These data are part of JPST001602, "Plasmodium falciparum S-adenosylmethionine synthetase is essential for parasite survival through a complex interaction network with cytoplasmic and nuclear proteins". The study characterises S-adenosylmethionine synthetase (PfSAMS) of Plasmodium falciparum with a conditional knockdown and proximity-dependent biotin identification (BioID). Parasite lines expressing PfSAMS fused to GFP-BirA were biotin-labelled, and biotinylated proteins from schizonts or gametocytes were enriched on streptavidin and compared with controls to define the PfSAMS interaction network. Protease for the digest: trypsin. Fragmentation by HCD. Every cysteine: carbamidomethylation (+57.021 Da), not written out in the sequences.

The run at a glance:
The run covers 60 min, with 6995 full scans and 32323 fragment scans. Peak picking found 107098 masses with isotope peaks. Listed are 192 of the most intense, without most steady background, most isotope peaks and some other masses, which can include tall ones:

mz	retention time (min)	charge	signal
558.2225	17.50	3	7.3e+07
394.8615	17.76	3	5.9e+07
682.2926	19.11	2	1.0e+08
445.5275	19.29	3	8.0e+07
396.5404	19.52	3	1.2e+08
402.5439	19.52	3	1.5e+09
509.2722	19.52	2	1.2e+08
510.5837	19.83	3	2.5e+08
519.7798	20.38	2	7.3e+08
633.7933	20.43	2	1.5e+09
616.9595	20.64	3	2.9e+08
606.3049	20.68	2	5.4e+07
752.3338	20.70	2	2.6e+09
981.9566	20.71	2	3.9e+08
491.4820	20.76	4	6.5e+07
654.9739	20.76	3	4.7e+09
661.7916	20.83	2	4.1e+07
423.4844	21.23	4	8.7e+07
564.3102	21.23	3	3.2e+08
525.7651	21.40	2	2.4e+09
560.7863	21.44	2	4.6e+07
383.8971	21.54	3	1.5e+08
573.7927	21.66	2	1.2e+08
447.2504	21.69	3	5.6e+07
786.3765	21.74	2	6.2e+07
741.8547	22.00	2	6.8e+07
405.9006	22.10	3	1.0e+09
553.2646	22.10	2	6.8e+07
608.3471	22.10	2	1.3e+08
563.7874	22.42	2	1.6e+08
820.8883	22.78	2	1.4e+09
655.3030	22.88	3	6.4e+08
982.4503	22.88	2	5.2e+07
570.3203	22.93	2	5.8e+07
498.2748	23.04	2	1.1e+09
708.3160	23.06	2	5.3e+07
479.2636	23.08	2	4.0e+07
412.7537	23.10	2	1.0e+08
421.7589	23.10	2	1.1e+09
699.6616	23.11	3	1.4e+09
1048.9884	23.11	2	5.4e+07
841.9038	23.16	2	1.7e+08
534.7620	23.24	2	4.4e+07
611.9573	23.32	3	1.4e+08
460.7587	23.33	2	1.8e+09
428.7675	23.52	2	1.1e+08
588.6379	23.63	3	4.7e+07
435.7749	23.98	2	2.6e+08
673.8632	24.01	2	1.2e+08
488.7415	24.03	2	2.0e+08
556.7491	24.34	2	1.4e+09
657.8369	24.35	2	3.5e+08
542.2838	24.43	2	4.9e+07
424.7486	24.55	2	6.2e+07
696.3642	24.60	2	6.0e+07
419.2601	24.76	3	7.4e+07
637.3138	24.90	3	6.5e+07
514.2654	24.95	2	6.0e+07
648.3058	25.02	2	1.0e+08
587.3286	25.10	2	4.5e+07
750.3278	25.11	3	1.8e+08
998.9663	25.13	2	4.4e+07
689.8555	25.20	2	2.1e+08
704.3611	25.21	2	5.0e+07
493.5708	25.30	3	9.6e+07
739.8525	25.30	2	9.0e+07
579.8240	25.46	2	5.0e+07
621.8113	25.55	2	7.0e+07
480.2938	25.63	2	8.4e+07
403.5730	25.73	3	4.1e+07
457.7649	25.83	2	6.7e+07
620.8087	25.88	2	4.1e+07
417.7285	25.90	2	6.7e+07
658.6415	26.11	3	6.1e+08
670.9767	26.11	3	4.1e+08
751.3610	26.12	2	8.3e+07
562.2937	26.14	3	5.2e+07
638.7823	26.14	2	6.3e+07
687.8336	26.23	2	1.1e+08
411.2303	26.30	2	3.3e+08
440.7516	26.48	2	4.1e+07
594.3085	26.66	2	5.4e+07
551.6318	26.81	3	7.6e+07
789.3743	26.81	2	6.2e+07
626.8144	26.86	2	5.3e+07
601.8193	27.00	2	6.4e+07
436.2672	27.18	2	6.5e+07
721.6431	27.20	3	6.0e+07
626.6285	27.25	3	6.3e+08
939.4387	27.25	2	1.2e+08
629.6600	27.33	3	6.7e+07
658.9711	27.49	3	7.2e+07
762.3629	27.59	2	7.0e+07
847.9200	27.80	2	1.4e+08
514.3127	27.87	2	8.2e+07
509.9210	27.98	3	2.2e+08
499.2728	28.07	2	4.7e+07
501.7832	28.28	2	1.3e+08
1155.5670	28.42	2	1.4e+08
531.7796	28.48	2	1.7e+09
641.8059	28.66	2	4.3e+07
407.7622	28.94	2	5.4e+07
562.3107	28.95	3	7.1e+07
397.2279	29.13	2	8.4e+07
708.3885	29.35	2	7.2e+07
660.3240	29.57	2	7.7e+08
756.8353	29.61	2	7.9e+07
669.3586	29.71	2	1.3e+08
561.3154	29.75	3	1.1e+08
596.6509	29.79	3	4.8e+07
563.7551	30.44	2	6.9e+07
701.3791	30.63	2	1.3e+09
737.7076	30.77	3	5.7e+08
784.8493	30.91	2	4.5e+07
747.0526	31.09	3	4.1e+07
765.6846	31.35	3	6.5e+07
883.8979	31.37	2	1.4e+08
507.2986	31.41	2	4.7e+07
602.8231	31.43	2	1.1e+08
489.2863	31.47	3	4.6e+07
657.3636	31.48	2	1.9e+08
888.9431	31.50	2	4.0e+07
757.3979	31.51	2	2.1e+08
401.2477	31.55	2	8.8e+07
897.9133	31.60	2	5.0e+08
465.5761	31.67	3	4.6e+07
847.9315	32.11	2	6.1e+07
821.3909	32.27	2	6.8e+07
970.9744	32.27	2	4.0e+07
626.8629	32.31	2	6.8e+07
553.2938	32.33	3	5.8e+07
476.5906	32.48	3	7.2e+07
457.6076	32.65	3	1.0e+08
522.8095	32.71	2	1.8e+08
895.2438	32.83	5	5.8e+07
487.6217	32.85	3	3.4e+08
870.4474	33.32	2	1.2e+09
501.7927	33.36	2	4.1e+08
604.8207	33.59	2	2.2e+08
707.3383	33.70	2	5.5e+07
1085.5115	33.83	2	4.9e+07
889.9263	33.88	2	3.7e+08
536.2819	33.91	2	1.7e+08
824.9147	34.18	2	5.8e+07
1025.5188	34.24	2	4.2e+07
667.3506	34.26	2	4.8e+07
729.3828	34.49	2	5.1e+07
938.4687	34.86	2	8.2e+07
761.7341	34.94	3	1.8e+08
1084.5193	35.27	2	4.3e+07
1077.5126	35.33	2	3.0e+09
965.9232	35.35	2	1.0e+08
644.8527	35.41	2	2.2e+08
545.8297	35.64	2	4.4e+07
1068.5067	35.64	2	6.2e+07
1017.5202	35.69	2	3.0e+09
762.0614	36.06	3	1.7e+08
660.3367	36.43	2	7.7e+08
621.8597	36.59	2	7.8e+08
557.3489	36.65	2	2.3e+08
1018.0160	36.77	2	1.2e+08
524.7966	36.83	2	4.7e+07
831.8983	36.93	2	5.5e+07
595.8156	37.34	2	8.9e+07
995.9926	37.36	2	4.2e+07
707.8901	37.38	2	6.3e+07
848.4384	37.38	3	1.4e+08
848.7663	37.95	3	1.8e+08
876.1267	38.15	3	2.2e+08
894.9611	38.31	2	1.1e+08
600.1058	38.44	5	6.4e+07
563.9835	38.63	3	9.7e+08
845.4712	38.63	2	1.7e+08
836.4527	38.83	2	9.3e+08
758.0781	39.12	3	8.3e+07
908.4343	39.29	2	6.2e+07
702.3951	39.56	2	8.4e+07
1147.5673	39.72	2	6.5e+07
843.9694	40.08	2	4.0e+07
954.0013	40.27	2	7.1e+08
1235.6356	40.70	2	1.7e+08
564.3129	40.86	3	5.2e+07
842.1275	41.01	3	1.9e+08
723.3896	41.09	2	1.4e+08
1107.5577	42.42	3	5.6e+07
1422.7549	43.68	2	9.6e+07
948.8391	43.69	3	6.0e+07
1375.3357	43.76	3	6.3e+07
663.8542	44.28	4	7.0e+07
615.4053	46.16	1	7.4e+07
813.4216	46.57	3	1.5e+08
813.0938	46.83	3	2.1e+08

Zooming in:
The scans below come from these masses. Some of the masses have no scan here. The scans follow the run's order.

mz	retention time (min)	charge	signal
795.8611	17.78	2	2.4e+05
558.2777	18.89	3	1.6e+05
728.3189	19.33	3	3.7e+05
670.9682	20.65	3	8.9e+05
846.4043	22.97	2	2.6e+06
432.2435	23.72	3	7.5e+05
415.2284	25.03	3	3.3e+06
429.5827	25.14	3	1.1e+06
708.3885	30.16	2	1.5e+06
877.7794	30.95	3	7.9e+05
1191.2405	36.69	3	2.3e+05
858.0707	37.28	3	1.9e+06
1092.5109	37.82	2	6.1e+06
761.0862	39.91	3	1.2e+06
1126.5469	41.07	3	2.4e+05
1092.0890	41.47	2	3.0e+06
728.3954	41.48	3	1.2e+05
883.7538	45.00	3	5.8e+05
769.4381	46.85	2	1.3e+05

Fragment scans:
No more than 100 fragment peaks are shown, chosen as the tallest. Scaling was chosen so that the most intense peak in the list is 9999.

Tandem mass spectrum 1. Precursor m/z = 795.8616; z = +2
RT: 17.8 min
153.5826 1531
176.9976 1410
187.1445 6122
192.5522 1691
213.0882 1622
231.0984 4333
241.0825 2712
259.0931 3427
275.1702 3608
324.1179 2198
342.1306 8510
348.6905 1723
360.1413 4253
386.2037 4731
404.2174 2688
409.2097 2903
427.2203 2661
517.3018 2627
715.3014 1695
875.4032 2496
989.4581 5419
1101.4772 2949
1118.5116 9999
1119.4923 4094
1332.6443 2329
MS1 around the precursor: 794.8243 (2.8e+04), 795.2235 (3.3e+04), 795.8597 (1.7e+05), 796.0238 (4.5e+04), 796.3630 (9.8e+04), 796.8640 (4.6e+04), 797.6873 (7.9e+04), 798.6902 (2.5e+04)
What each peak is: a2 at 231.0984, b2-H2O at 241.0825, b2 at 259.0931, y2 at 275.1702, b3-H2O at 342.1306, b3 at 360.1413, y3-H2O at 386.2037, y3 at 404.2174, y4 at 517.3018, y7 at 875.4032, y8 at 989.4581, y9-NH3 at 1101.4772, y9 at 1118.5116, y11 at 1332.6443
Proposed peptide: EETIENDQDIEQK, 0.99

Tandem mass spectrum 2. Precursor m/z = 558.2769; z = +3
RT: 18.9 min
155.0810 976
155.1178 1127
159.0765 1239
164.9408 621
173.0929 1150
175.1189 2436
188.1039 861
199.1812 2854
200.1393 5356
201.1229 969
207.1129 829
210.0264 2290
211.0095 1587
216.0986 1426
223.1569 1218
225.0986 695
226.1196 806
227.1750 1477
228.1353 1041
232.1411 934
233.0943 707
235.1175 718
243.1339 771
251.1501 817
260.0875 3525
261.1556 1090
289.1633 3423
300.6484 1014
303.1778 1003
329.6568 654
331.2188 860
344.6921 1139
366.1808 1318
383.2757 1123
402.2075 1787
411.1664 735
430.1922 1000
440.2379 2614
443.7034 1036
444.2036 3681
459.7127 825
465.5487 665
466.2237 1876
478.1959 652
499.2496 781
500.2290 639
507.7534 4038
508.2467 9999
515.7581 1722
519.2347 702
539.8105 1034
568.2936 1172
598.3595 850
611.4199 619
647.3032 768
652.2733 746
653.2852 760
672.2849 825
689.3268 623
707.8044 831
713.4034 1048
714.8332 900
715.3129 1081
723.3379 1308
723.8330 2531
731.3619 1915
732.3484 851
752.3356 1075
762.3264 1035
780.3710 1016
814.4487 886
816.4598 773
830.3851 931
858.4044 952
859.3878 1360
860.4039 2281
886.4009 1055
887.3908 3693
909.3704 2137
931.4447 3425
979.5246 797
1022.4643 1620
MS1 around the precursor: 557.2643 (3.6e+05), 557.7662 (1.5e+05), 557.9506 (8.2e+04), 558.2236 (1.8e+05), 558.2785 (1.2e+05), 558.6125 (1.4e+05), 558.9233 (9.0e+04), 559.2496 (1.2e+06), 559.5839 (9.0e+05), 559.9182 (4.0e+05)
What each peak is: y1 at 175.1189, a2 at 199.1812, b2 at 227.1750, y2 at 331.2188, y5++ at 344.6921, y6++ at 402.2075, y7++ at 459.7127, y8++ at 508.2467, y12-H2O++ at 714.8332, y12-NH3++ at 715.3129, y12++ at 723.8330, y13++ at 780.3710
Proposed peptide: ILTNTDPN(+0.98)DEVERR, 0.75 or ILTN(+0.98)TDPNDEVERR, 0.25
Localization is not certain.

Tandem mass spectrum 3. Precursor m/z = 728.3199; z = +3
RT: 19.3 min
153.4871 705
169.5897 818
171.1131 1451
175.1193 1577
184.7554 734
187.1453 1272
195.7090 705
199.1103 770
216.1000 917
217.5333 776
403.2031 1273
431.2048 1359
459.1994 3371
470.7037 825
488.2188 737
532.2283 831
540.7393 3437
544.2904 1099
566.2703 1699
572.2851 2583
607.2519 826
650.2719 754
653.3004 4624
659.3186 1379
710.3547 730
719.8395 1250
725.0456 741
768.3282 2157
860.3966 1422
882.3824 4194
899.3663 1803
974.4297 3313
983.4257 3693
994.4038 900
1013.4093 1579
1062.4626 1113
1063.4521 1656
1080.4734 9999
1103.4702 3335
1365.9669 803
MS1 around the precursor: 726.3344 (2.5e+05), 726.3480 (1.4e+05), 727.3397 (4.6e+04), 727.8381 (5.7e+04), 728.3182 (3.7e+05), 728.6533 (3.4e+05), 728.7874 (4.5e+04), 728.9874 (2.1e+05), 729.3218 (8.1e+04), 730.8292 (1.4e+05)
What each peak is: y1 at 175.1193, int(TN) at 216.1000, y3 at 403.2031, a4 at 431.2048, b4 at 459.1994, y9-NH3++ at 532.2283, y9++ at 540.7393, a5 at 544.2904, y4 at 566.2703, b5 at 572.2851, y5 at 653.3004, b6 at 659.3186, y6 at 768.3282, b8 at 860.3966, y7 at 882.3824, b9 at 974.4297, y8 at 983.4257, y9-H2O at 1062.4626, y9-NH3 at 1063.4521, y9 at 1080.4734, b10 at 1103.4702
Proposed peptide: SSFHISSNNEPTNDSYNNR, 0.99

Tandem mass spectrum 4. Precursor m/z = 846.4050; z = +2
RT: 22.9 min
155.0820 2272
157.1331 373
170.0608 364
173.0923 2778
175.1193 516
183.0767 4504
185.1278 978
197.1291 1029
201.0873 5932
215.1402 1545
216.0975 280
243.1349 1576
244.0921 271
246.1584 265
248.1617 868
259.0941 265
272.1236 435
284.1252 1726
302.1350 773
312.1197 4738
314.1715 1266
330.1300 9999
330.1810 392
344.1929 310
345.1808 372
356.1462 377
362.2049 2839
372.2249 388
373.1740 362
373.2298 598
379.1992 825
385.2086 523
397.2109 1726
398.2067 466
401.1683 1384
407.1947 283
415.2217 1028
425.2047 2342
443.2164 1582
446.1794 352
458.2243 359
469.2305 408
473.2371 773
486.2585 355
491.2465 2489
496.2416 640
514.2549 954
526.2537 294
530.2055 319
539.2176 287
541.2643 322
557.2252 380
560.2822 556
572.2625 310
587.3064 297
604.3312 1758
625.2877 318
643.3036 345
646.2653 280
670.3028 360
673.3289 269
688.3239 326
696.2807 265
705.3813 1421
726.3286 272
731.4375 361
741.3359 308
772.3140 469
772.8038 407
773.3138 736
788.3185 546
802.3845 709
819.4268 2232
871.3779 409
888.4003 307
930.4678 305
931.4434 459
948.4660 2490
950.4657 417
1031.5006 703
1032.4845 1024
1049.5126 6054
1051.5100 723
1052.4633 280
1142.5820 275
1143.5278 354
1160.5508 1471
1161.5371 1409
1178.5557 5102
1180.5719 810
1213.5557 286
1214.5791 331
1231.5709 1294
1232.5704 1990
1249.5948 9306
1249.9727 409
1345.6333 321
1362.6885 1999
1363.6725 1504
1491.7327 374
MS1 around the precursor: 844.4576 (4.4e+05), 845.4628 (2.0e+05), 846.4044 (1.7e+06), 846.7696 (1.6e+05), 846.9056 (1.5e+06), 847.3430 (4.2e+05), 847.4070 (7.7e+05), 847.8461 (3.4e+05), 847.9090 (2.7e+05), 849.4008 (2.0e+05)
What each peak is: int(IA-CO) at 157.1331, a2 at 173.0923, b2-H2O at 183.0767, int(IA) at 185.1278, int(TL-H2O) at 197.1291, b2 at 201.0873, int(TL) at 215.1402, int(NT) at 216.0975, int(EI) at 243.1349, int(EN) at 244.0921, y2 at 248.1617, a3 at 302.1350, b3-H2O at 312.1197, int(AEI) at 314.1715, b3 at 330.1300, y3-H2O at 344.1929, y3-NH3 at 345.1808, y3 at 362.2049, int(AEIA) at 385.2086, a4 at 415.2217, b4-H2O at 425.2047, b4 at 443.2164, int(ENTL) at 458.2243, y4-H2O at 473.2371, a5 at 486.2585, y4 at 491.2465, b5-H2O at 496.2416, b5 at 514.2549, y5-NH3 at 587.3064, y5 at 604.3312, b6 at 643.3036, y12-NH3++ at 673.3289, y6 at 705.3813, b7-H2O at 726.3286, y7 at 819.4268, y8-H2O at 930.4678, y8-NH3 at 931.4434, y8 at 948.4660, y9-H2O at 1031.5006, y9-NH3 at 1032.4845, y9 at 1049.5126, y10-H2O at 1160.5508, y10-NH3 at 1161.5371, y10 at 1178.5557, y11-H2O at 1231.5709, y11-NH3 at 1232.5704, y11 at 1249.5948, y12 at 1362.6885, y13 at 1491.7327
Proposed peptide: EAEIAETENTLENTK, 0.99

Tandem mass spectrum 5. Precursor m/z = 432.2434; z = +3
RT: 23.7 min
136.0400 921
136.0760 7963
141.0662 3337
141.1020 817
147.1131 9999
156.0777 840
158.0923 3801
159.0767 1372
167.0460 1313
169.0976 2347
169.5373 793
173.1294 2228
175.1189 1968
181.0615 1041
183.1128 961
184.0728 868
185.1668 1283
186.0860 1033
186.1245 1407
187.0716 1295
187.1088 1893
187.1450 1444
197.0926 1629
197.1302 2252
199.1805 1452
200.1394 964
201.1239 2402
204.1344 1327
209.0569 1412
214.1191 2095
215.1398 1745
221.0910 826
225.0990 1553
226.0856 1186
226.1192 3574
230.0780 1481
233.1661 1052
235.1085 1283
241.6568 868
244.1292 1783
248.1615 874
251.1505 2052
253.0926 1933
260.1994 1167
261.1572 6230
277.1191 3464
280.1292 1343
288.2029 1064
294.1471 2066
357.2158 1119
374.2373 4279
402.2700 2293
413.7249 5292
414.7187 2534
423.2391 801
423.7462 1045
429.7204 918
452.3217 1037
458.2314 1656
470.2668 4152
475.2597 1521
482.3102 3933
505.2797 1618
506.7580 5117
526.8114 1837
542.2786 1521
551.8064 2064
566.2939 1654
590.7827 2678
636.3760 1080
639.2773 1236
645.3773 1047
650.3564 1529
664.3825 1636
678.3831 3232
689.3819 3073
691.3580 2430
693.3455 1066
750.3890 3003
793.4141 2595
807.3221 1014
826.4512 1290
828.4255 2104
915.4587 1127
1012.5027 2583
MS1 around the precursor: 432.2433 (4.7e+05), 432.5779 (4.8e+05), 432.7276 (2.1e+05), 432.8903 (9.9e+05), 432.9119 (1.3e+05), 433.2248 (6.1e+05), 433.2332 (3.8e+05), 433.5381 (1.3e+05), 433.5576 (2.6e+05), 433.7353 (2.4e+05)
What each peak is: y1 at 147.1131, b2-H2O at 225.0990, b2-NH3 at 226.0856, y2-NH3 at 244.1292, y2 at 261.1572, y3-NH3 at 357.2158, y3 at 374.2373, y7++ at 413.7249, y8++ at 470.2668, y9++ at 526.8114, b10-NH3++ at 566.2939, y6 at 689.3819, y7 at 826.4512
Proposed peptide: NQILHDSILNK, 0.99
Probable second peptide in the scan: VNAPSHWMLNK, charge 3, m/z 432.89; its peaks: b2 at 214.1191, y4 at 505.2797, y5 at 691.3580, y6 at 828.4255, y8 at 1012.5027

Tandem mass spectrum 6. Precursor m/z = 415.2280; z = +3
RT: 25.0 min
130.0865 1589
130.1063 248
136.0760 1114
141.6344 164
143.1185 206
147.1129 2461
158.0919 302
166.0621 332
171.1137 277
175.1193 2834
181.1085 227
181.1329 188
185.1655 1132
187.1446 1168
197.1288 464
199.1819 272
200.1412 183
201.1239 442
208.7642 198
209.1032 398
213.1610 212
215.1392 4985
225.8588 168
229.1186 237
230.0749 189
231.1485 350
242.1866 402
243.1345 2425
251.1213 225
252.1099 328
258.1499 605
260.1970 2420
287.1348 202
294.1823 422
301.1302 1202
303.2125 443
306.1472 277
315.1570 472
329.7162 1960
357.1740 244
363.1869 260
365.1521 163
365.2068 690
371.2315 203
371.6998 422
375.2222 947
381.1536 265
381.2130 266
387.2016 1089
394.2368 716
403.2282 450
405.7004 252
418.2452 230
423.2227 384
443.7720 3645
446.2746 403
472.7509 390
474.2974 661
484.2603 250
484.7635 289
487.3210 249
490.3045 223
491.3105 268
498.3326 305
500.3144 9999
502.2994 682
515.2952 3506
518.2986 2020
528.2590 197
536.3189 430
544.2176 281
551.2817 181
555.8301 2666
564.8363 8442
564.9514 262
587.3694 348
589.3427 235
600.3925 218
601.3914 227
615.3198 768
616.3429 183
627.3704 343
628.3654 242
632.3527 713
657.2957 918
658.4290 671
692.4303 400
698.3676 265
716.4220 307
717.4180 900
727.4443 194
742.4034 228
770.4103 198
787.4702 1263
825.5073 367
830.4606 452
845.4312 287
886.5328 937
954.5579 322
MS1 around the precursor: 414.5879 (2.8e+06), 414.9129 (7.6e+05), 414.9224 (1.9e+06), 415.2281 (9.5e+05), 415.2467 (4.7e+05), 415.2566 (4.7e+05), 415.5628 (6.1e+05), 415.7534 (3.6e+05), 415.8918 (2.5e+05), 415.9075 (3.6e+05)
What each peak is: y1-NH3 at 130.0865, Imm-Y at 136.0760, y1 at 147.1129, y2-H2O at 242.1866, y2 at 260.1970, y3 at 375.2222, y4 at 474.2974, y8++ at 484.2603, y8++ 13C at 484.7635, b4 at 528.2590, y5 at 587.3694, b5 at 657.2957, y6 at 716.4220, y7 at 830.4606
Proposed peptide: LYHNELVDLK, 0.90

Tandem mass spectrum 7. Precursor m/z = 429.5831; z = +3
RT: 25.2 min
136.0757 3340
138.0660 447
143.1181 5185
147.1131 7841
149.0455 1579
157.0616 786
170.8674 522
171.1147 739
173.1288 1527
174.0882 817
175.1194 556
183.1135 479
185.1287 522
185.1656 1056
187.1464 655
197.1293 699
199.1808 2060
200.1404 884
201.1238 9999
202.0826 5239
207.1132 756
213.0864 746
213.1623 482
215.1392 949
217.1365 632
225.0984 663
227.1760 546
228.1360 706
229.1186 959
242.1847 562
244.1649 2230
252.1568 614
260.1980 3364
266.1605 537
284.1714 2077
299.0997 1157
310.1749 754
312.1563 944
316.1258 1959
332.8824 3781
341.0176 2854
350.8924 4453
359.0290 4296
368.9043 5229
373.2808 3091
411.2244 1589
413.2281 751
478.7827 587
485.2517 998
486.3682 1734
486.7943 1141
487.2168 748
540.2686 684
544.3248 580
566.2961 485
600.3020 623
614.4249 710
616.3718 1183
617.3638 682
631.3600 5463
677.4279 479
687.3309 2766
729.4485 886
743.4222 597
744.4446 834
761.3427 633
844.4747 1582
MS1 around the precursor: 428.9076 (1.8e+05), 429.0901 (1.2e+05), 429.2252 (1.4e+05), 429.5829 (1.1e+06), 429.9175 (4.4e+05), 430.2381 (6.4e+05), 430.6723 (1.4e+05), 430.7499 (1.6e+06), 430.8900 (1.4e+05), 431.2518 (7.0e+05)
What each peak is: y1 at 147.1131, a2 at 174.0882, y3++ at 187.1464, b2 at 202.0826, y2-H2O at 242.1847, y2 at 260.1980, y3 at 373.2808, y4 at 486.3682, y9++ at 486.7943, b5-H2O at 540.2686, y6 at 614.4249, y7 at 729.4485, y8 at 844.4747
Proposed peptide: NSIKDDGALLIK, 0.99

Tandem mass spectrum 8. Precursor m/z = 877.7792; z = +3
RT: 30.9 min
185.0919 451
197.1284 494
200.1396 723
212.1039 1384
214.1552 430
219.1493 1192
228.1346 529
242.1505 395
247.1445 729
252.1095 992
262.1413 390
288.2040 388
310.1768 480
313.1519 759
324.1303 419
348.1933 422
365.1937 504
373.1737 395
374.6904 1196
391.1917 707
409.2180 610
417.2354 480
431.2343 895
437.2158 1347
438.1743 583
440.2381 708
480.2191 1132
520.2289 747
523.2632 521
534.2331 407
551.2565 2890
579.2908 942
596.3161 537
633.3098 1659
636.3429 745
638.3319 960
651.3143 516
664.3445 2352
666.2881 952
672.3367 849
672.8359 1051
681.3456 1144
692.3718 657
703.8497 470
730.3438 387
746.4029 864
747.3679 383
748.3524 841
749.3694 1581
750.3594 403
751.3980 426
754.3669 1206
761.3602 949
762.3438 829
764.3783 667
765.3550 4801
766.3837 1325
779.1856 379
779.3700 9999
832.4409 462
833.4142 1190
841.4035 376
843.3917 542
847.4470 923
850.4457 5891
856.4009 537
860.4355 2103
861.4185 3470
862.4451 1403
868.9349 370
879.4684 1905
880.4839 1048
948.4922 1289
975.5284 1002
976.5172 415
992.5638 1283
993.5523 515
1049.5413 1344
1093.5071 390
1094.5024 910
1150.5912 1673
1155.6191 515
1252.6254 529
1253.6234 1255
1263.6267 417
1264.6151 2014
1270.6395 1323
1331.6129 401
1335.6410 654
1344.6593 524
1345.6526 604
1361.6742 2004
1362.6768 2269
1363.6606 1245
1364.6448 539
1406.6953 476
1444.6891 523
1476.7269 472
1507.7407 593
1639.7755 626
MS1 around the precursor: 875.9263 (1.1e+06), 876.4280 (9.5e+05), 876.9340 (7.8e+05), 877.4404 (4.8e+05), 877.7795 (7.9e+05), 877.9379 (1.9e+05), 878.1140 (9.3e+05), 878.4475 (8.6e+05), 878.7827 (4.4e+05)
What each peak is: a2 at 214.1552, b2 at 242.1505, y2 at 262.1413, int(PNT) at 313.1519, y6-NH3++ at 365.1937, y3-H2O at 373.1737, b7-H2O++ at 374.6904, int(TTTI) at 417.2354, b8-H2O++ at 431.2343, b8++ at 440.2381, y4 at 520.2289, y5 at 633.3098, b6 at 638.3319, y12-H2O++ at 672.3367, y12-NH3++ at 672.8359, y12++ at 681.3456, y13-NH3++ at 730.3438, y6 at 746.4029, b7-NH3 at 749.3694, b7 at 766.3837, b15-H2O++ at 833.4142, y7 at 847.4470, b8-NH3 at 862.4451, b8 at 879.4684, y8 at 948.4922, b9-NH3 at 975.5284, b9 at 992.5638, y9 at 1049.5413, y10 at 1150.5912, b10 at 1155.6191, b11-H2O at 1252.6254, b11-NH3 at 1253.6234, y11 at 1264.6151, b11 at 1270.6395, y12-NH3 at 1344.6593, y12-NH3 13C at 1345.6526, y12 at 1361.6742, y12 13C at 1362.6768, y13 at 1476.7269, y14 at 1639.7755
Proposed peptide: QLTSHAQIIYDPNTTTTILEEDK, 0.99

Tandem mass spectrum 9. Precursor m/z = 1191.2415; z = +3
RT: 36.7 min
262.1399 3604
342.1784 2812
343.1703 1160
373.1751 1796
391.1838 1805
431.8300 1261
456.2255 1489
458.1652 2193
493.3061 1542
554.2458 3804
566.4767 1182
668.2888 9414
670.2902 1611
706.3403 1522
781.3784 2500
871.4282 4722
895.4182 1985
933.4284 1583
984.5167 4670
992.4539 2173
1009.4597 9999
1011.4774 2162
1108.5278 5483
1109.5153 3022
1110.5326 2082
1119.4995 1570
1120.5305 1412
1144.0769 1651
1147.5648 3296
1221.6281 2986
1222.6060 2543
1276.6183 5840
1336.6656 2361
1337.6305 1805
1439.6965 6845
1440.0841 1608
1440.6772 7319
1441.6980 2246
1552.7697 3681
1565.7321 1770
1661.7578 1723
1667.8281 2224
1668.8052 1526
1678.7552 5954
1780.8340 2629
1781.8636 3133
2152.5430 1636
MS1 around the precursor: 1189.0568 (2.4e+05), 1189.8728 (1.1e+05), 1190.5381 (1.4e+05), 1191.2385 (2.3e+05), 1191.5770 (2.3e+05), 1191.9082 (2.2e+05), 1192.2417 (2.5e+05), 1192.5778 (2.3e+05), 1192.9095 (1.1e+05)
What each peak is: y2 at 262.1399, int(INN) at 342.1784, y3-H2O at 373.1751, y3 at 391.1838, int(NNND) at 458.1652, y4 at 554.2458, y5 at 668.2888, y6 at 781.3784, b7 at 871.4282, y7 at 895.4182, b8 at 984.5167, y8 at 1009.4597, y9 at 1108.5278, b18-H2O++ at 1109.5153, b9 at 1147.5648, y10 at 1221.6281, b10 at 1276.6183, b11 at 1439.6965, b12 at 1552.7697, y14-NH3 at 1661.7578, y14 at 1678.7552, b14 at 1780.8340
Proposed peptide: ITYENIHIYEYINNINNNDLVNNINYEDK, 0.99

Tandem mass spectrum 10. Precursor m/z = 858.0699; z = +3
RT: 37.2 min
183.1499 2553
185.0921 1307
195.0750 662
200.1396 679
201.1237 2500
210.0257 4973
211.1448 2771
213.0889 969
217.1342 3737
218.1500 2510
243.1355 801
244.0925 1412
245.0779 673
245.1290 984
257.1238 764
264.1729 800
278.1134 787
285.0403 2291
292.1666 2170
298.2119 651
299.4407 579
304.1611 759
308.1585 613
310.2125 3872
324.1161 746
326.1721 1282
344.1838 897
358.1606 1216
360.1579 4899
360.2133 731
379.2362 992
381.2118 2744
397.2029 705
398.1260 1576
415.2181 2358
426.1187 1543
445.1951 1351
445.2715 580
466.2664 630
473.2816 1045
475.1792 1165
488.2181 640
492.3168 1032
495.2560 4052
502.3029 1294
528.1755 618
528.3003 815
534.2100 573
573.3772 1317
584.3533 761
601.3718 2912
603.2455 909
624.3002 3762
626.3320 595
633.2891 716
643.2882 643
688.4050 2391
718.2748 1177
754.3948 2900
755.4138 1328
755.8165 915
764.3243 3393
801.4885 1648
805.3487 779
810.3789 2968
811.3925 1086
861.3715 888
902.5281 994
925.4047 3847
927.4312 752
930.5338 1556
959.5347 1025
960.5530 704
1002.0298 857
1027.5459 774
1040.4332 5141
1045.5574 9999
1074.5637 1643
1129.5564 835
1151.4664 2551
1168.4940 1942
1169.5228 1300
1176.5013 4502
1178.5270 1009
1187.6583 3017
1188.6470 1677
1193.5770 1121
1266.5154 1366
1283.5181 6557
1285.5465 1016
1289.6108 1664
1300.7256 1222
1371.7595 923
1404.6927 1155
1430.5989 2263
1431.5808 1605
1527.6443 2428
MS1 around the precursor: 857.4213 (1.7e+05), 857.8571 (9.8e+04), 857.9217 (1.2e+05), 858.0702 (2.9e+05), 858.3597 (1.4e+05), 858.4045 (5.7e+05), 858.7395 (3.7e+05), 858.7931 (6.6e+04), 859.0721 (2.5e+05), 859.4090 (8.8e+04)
What each peak is: int(PI-CO) at 183.1499, int(DP-CO) at 185.0921, y2-H2O at 200.1396, y2-NH3 at 201.1237, int(PI) at 211.1448, int(DP) at 213.0889, int(PF-CO) at 217.1342, y2 at 218.1500, int(IE) at 243.1355, int(DQ) at 244.0925, int(ED) at 245.0779, int(PF) at 245.1290, a2 at 264.1729, int(NY) at 278.1134, b2 at 292.1666, int(PIV) at 310.2125, int(IED) at 358.1606, int(DPF) at 360.1579, y3 at 381.2118, int(SIED) at 445.1951, int(DPFD) at 475.1792, int(PFDQ) at 488.2181, y4 at 495.2560, b4 at 502.3029, a5 at 573.3772, b5 at 601.3718, int(PFDQD) at 603.2455, y5 at 624.3002, b6 at 688.4050, y12-NH3++ at 755.8165, y12++ at 764.3243, b7 at 801.4885, y6 at 810.3789, y7 at 925.4047, b8 at 930.5338, b9-H2O at 1027.5459, y8 at 1040.4332, b9 at 1045.5574, y9-NH3 at 1151.4664, y9 at 1168.4940, b19-NH3++ at 1169.5228, y10 at 1283.5181, y11 at 1430.5989, y12 at 1527.6443
Proposed peptide: KYPIVSIEDPFDQDDWENYAK, 0.99

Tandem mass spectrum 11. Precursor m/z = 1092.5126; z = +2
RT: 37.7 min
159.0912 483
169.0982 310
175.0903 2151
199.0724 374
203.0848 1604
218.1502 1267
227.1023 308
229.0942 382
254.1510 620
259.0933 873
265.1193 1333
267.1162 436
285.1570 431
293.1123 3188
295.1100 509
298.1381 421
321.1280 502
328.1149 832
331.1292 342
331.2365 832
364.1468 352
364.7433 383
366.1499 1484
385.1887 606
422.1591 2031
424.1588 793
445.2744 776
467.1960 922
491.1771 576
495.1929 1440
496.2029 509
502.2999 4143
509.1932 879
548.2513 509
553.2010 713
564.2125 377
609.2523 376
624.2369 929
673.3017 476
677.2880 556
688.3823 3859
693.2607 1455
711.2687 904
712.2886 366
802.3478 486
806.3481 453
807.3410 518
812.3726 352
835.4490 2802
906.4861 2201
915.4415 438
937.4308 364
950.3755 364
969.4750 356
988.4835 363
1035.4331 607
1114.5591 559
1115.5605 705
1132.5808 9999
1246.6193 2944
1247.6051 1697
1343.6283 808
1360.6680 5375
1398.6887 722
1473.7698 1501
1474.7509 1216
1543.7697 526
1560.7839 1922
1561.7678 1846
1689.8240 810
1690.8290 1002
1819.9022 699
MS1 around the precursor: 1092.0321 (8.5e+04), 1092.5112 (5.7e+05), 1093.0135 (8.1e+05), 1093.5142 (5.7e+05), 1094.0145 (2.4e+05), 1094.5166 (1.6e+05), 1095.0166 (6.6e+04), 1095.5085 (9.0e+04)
What each peak is: Imm-W at 159.0912, a2 at 175.0903, b2 at 203.0848, y2 at 218.1502, int(PE) at 227.1023, int(NN) at 229.0942, int(EE) at 259.0933, int(YE-CO) at 265.1193, int(MY-CO) at 267.1162, int(GNL) at 285.1570, int(YE) at 293.1123, int(MY) at 295.1100, int(PEA) at 298.1381, y3 at 331.2365, b3 at 366.1499, int(YEE) at 422.1591, y4 at 445.2744, a4 at 467.1960, b4 at 495.1929, y5 at 502.2999, int(YEES) at 509.1932, int(MYEE) at 553.2010, b5 at 624.2369, y6 at 688.3823, b6-H2O at 693.2607, b6 at 711.2687, b7-H2O at 806.3481, y7 at 835.4490, y8 at 906.4861, y10-H2O at 1114.5591, y10-NH3 at 1115.5605, y10 at 1132.5808, y11 at 1246.6193, y12-NH3 at 1343.6283, y12 at 1360.6680, y14-NH3 at 1543.7697, y14 at 1560.7839, y15 at 1689.8240, y15 13C at 1690.8290
Proposed peptide: AMYEESINNPEAFWGNLAK, 0.99

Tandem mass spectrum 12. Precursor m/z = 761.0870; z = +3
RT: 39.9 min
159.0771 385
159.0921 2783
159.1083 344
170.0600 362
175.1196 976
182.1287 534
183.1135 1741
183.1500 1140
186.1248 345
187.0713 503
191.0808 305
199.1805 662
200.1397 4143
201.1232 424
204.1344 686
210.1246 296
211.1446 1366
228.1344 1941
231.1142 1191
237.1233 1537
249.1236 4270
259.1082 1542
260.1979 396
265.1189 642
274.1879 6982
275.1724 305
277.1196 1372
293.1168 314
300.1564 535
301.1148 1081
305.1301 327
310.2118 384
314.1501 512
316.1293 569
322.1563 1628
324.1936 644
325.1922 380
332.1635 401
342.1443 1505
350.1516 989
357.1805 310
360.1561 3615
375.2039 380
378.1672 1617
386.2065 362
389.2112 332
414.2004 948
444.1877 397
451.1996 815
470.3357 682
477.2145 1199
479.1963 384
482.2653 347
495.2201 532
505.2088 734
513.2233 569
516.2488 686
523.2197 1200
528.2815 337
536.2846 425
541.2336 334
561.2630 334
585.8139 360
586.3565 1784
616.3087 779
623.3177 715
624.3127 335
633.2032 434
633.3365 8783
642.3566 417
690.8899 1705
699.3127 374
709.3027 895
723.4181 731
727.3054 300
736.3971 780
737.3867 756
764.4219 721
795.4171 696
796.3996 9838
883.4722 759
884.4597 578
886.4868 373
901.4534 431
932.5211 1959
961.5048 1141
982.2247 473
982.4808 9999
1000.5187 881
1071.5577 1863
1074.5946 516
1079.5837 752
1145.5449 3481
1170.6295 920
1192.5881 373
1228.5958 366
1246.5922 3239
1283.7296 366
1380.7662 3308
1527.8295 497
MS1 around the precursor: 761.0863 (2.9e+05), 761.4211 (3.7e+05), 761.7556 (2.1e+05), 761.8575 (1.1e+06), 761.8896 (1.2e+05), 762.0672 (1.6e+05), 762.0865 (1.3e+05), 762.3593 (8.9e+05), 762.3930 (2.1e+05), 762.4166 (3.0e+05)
What each peak is: y2-H2O at 186.1248, a2 at 200.1397, y2 at 204.1344, b2-H2O at 210.1246, b2 at 228.1344, y3 at 275.1724, int(LGE) at 300.1564, int(GEN) at 301.1148, int(PLV) at 310.2118, b3-NH3 at 324.1936, int(ENL) at 357.1805, int(NLF) at 375.2039, int(LGEN) at 414.2004, y10++ at 536.2846, y11++ at 585.8139, y6 at 586.3565, b6-H2O at 623.3177, y12++ at 642.3566, y13++ at 690.8899, y7 at 723.4181, b7-H2O at 736.3971, b7-NH3 at 737.3867, y14++ at 764.4219, b8-H2O at 883.4722, b8-NH3 at 884.4597, y8 at 886.4868, y9 at 1000.5187, y10 at 1071.5577, y11 at 1170.6295, y12 at 1283.7296, y13 at 1380.7662, y14 at 1527.8295
Proposed peptide: QVLGENLFPLVANYHPTLAGK, 0.99
Probable second peptide in the scan: EFTYWYPFDVR, charge 2, m/z 761.86; its peaks: y1 at 175.1196, y2 at 274.1879, b2 at 277.1196, b3 at 378.1672, b4 at 541.2336, y5 at 633.3365, b5 at 727.3054, y6 at 796.3996, y7 at 982.4808, y8 at 1145.5449, y9 at 1246.5922

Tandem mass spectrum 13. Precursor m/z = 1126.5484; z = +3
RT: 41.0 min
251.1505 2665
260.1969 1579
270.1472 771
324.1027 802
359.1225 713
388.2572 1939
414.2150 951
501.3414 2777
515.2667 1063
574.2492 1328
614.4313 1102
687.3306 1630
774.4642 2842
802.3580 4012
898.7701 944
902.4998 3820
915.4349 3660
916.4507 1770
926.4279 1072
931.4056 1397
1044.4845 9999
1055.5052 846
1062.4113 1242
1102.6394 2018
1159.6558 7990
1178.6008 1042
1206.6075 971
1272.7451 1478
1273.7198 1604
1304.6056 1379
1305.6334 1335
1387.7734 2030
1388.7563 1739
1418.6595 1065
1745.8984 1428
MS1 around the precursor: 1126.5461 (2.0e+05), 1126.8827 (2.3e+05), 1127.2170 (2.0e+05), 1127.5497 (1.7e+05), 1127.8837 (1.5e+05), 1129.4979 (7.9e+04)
What each peak is: b2 at 251.1505, y2 at 260.1969, int(YC) at 324.1027, int(NED) at 359.1225, y3 at 388.2572, b3 at 414.2150, y4 at 501.3414, int(IQCL) at 515.2667, b4 at 574.2492, y5 at 614.4313, b5 at 687.3306, y6 at 774.4642, b6 at 802.3580, y7 at 902.4998, b7 at 915.4349, b15++ at 931.4056, b8 at 1044.4845, y9 at 1102.6394, y10 at 1159.6558, y11 at 1272.7451, b10 at 1304.6056, y12 at 1387.7734, b11 at 1418.6595
Proposed peptide: HIYCIDIEPYNTNNNEDIGSIQCLLQIK, 0.99

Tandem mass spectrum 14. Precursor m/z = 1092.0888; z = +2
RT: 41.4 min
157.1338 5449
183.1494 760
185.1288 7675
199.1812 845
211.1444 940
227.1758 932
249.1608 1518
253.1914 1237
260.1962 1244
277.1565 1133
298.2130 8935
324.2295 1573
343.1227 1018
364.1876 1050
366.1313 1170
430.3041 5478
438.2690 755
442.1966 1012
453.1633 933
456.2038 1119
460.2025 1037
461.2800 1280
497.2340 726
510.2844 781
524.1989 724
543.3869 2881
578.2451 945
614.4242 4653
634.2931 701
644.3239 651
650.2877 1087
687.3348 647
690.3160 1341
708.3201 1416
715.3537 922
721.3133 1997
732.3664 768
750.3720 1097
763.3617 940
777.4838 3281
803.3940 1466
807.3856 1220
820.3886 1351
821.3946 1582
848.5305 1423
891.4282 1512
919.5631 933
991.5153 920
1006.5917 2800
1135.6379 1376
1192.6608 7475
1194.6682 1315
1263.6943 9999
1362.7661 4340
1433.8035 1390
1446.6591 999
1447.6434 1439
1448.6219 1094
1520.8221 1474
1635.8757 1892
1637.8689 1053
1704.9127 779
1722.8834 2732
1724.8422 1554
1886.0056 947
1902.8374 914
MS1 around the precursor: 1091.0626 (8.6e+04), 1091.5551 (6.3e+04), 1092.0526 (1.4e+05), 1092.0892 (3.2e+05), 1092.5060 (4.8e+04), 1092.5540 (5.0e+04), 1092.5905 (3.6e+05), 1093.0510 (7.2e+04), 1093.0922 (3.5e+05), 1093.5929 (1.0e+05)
What each peak is: a2 at 157.1338, b2 at 185.1288, int(IL-CO) at 199.1812, int(IL) at 227.1758, int(LY-CO) at 249.1608, y2 at 260.1962, int(LY) at 277.1565, b3 at 298.2130, int(LYS) at 364.1876, int(YSD) at 366.1313, y4 at 430.3041, int(YSDS) at 453.1633, b4 at 461.2800, y5 at 543.3869, y6 at 614.4242, b7-H2O at 732.3664, b7 at 750.3720, y7 at 777.4838, b8-H2O at 803.3940, b8 at 821.3946, y8 at 848.5305, y9 at 919.5631, b10 at 991.5153, y10 at 1006.5917, y11 at 1135.6379, y12 at 1192.6608, y13 at 1263.6943, y14 at 1362.7661, y15 at 1433.8035, y16 at 1520.8221, y17 at 1635.8757, y18-H2O at 1704.9127, y18 at 1722.8834
Proposed peptide: AILYSDSAVAGESAAYAIGLLK, 0.99

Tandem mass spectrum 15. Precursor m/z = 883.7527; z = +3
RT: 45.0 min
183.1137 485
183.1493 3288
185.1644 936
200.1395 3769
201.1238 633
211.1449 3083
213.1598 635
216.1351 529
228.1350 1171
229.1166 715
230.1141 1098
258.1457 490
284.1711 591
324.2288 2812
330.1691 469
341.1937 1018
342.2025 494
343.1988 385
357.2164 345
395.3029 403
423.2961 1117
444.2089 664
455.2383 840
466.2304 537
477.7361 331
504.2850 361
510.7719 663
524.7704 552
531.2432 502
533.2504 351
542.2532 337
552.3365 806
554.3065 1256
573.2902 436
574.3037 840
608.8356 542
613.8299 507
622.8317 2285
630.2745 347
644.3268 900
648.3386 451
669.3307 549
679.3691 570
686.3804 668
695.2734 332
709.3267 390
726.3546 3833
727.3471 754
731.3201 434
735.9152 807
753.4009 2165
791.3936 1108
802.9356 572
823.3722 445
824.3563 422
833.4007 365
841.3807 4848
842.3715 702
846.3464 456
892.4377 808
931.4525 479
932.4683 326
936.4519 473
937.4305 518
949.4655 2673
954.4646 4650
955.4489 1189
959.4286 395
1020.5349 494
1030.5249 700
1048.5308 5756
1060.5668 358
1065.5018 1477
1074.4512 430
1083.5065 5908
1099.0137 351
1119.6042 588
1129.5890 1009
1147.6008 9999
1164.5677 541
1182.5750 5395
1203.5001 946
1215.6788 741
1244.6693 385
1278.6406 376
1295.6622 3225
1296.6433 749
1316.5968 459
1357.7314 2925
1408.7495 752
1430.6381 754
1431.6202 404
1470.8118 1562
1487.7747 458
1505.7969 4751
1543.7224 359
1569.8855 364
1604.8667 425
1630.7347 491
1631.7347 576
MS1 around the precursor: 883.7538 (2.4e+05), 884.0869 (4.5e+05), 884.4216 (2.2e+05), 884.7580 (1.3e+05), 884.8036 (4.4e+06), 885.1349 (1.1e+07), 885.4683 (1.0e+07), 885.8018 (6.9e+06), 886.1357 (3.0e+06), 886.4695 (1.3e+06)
What each peak is: a2 at 200.1395, b2 at 228.1350, b4 at 444.2089, y5 at 630.2745, y6 at 731.3201, b7 at 791.3936, y7 at 846.3464, y8 at 959.4286, y9 at 1074.4512, y10 at 1203.5001, y11 at 1316.5968, y12 at 1430.6381, y13 at 1543.7224, y14 at 1630.7347, y14 13C at 1631.7347
Proposed peptide: NITDIFSDLSLNIEDIDTHECGK, 0.90

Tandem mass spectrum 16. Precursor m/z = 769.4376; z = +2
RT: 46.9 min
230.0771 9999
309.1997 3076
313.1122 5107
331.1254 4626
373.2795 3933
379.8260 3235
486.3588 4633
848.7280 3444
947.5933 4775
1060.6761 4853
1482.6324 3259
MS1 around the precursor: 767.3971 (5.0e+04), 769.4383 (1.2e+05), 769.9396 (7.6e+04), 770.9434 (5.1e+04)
What each peak is: b2 at 230.0771, b3-H2O at 313.1122, b3 at 331.1254, y3 at 373.2795, y4 at 486.3588, y8 at 947.5933, y9 at 1060.6761
Proposed peptide: DNTFLNYAIILIK, 0.99

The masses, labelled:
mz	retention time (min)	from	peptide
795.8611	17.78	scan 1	EETIENDQDIEQK
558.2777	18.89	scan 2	ILTNTDPN(+0.98)DEVERR (site uncertain)
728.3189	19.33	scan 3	SSFHISSNNEPTNDSYNNR
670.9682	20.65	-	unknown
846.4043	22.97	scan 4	EAEIAETENTLENTK
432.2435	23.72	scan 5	NQILHDSILNK
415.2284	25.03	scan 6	LYHNELVDLK
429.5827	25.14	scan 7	NSIKDDGALLIK
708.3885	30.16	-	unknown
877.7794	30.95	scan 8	QLTSHAQIIYDPNTTTTILEEDK
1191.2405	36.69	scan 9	ITYENIHIYEYINNINNNDLVNNINYEDK
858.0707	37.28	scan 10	KYPIVSIEDPFDQDDWENYAK
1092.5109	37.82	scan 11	AMYEESINNPEAFWGNLAK
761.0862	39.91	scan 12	QVLGENLFPLVANYHPTLAGK
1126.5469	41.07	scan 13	HIYCIDIEPYNTNNNEDIGSIQCLLQIK
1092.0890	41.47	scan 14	AILYSDSAVAGESAAYAIGLLK
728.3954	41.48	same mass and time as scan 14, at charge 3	AILYSDSAVAGESAAYAIGLLK
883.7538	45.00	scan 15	NITDIFSDLSLNIEDIDTHECGK
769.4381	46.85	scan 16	DNTFLNYAIILIK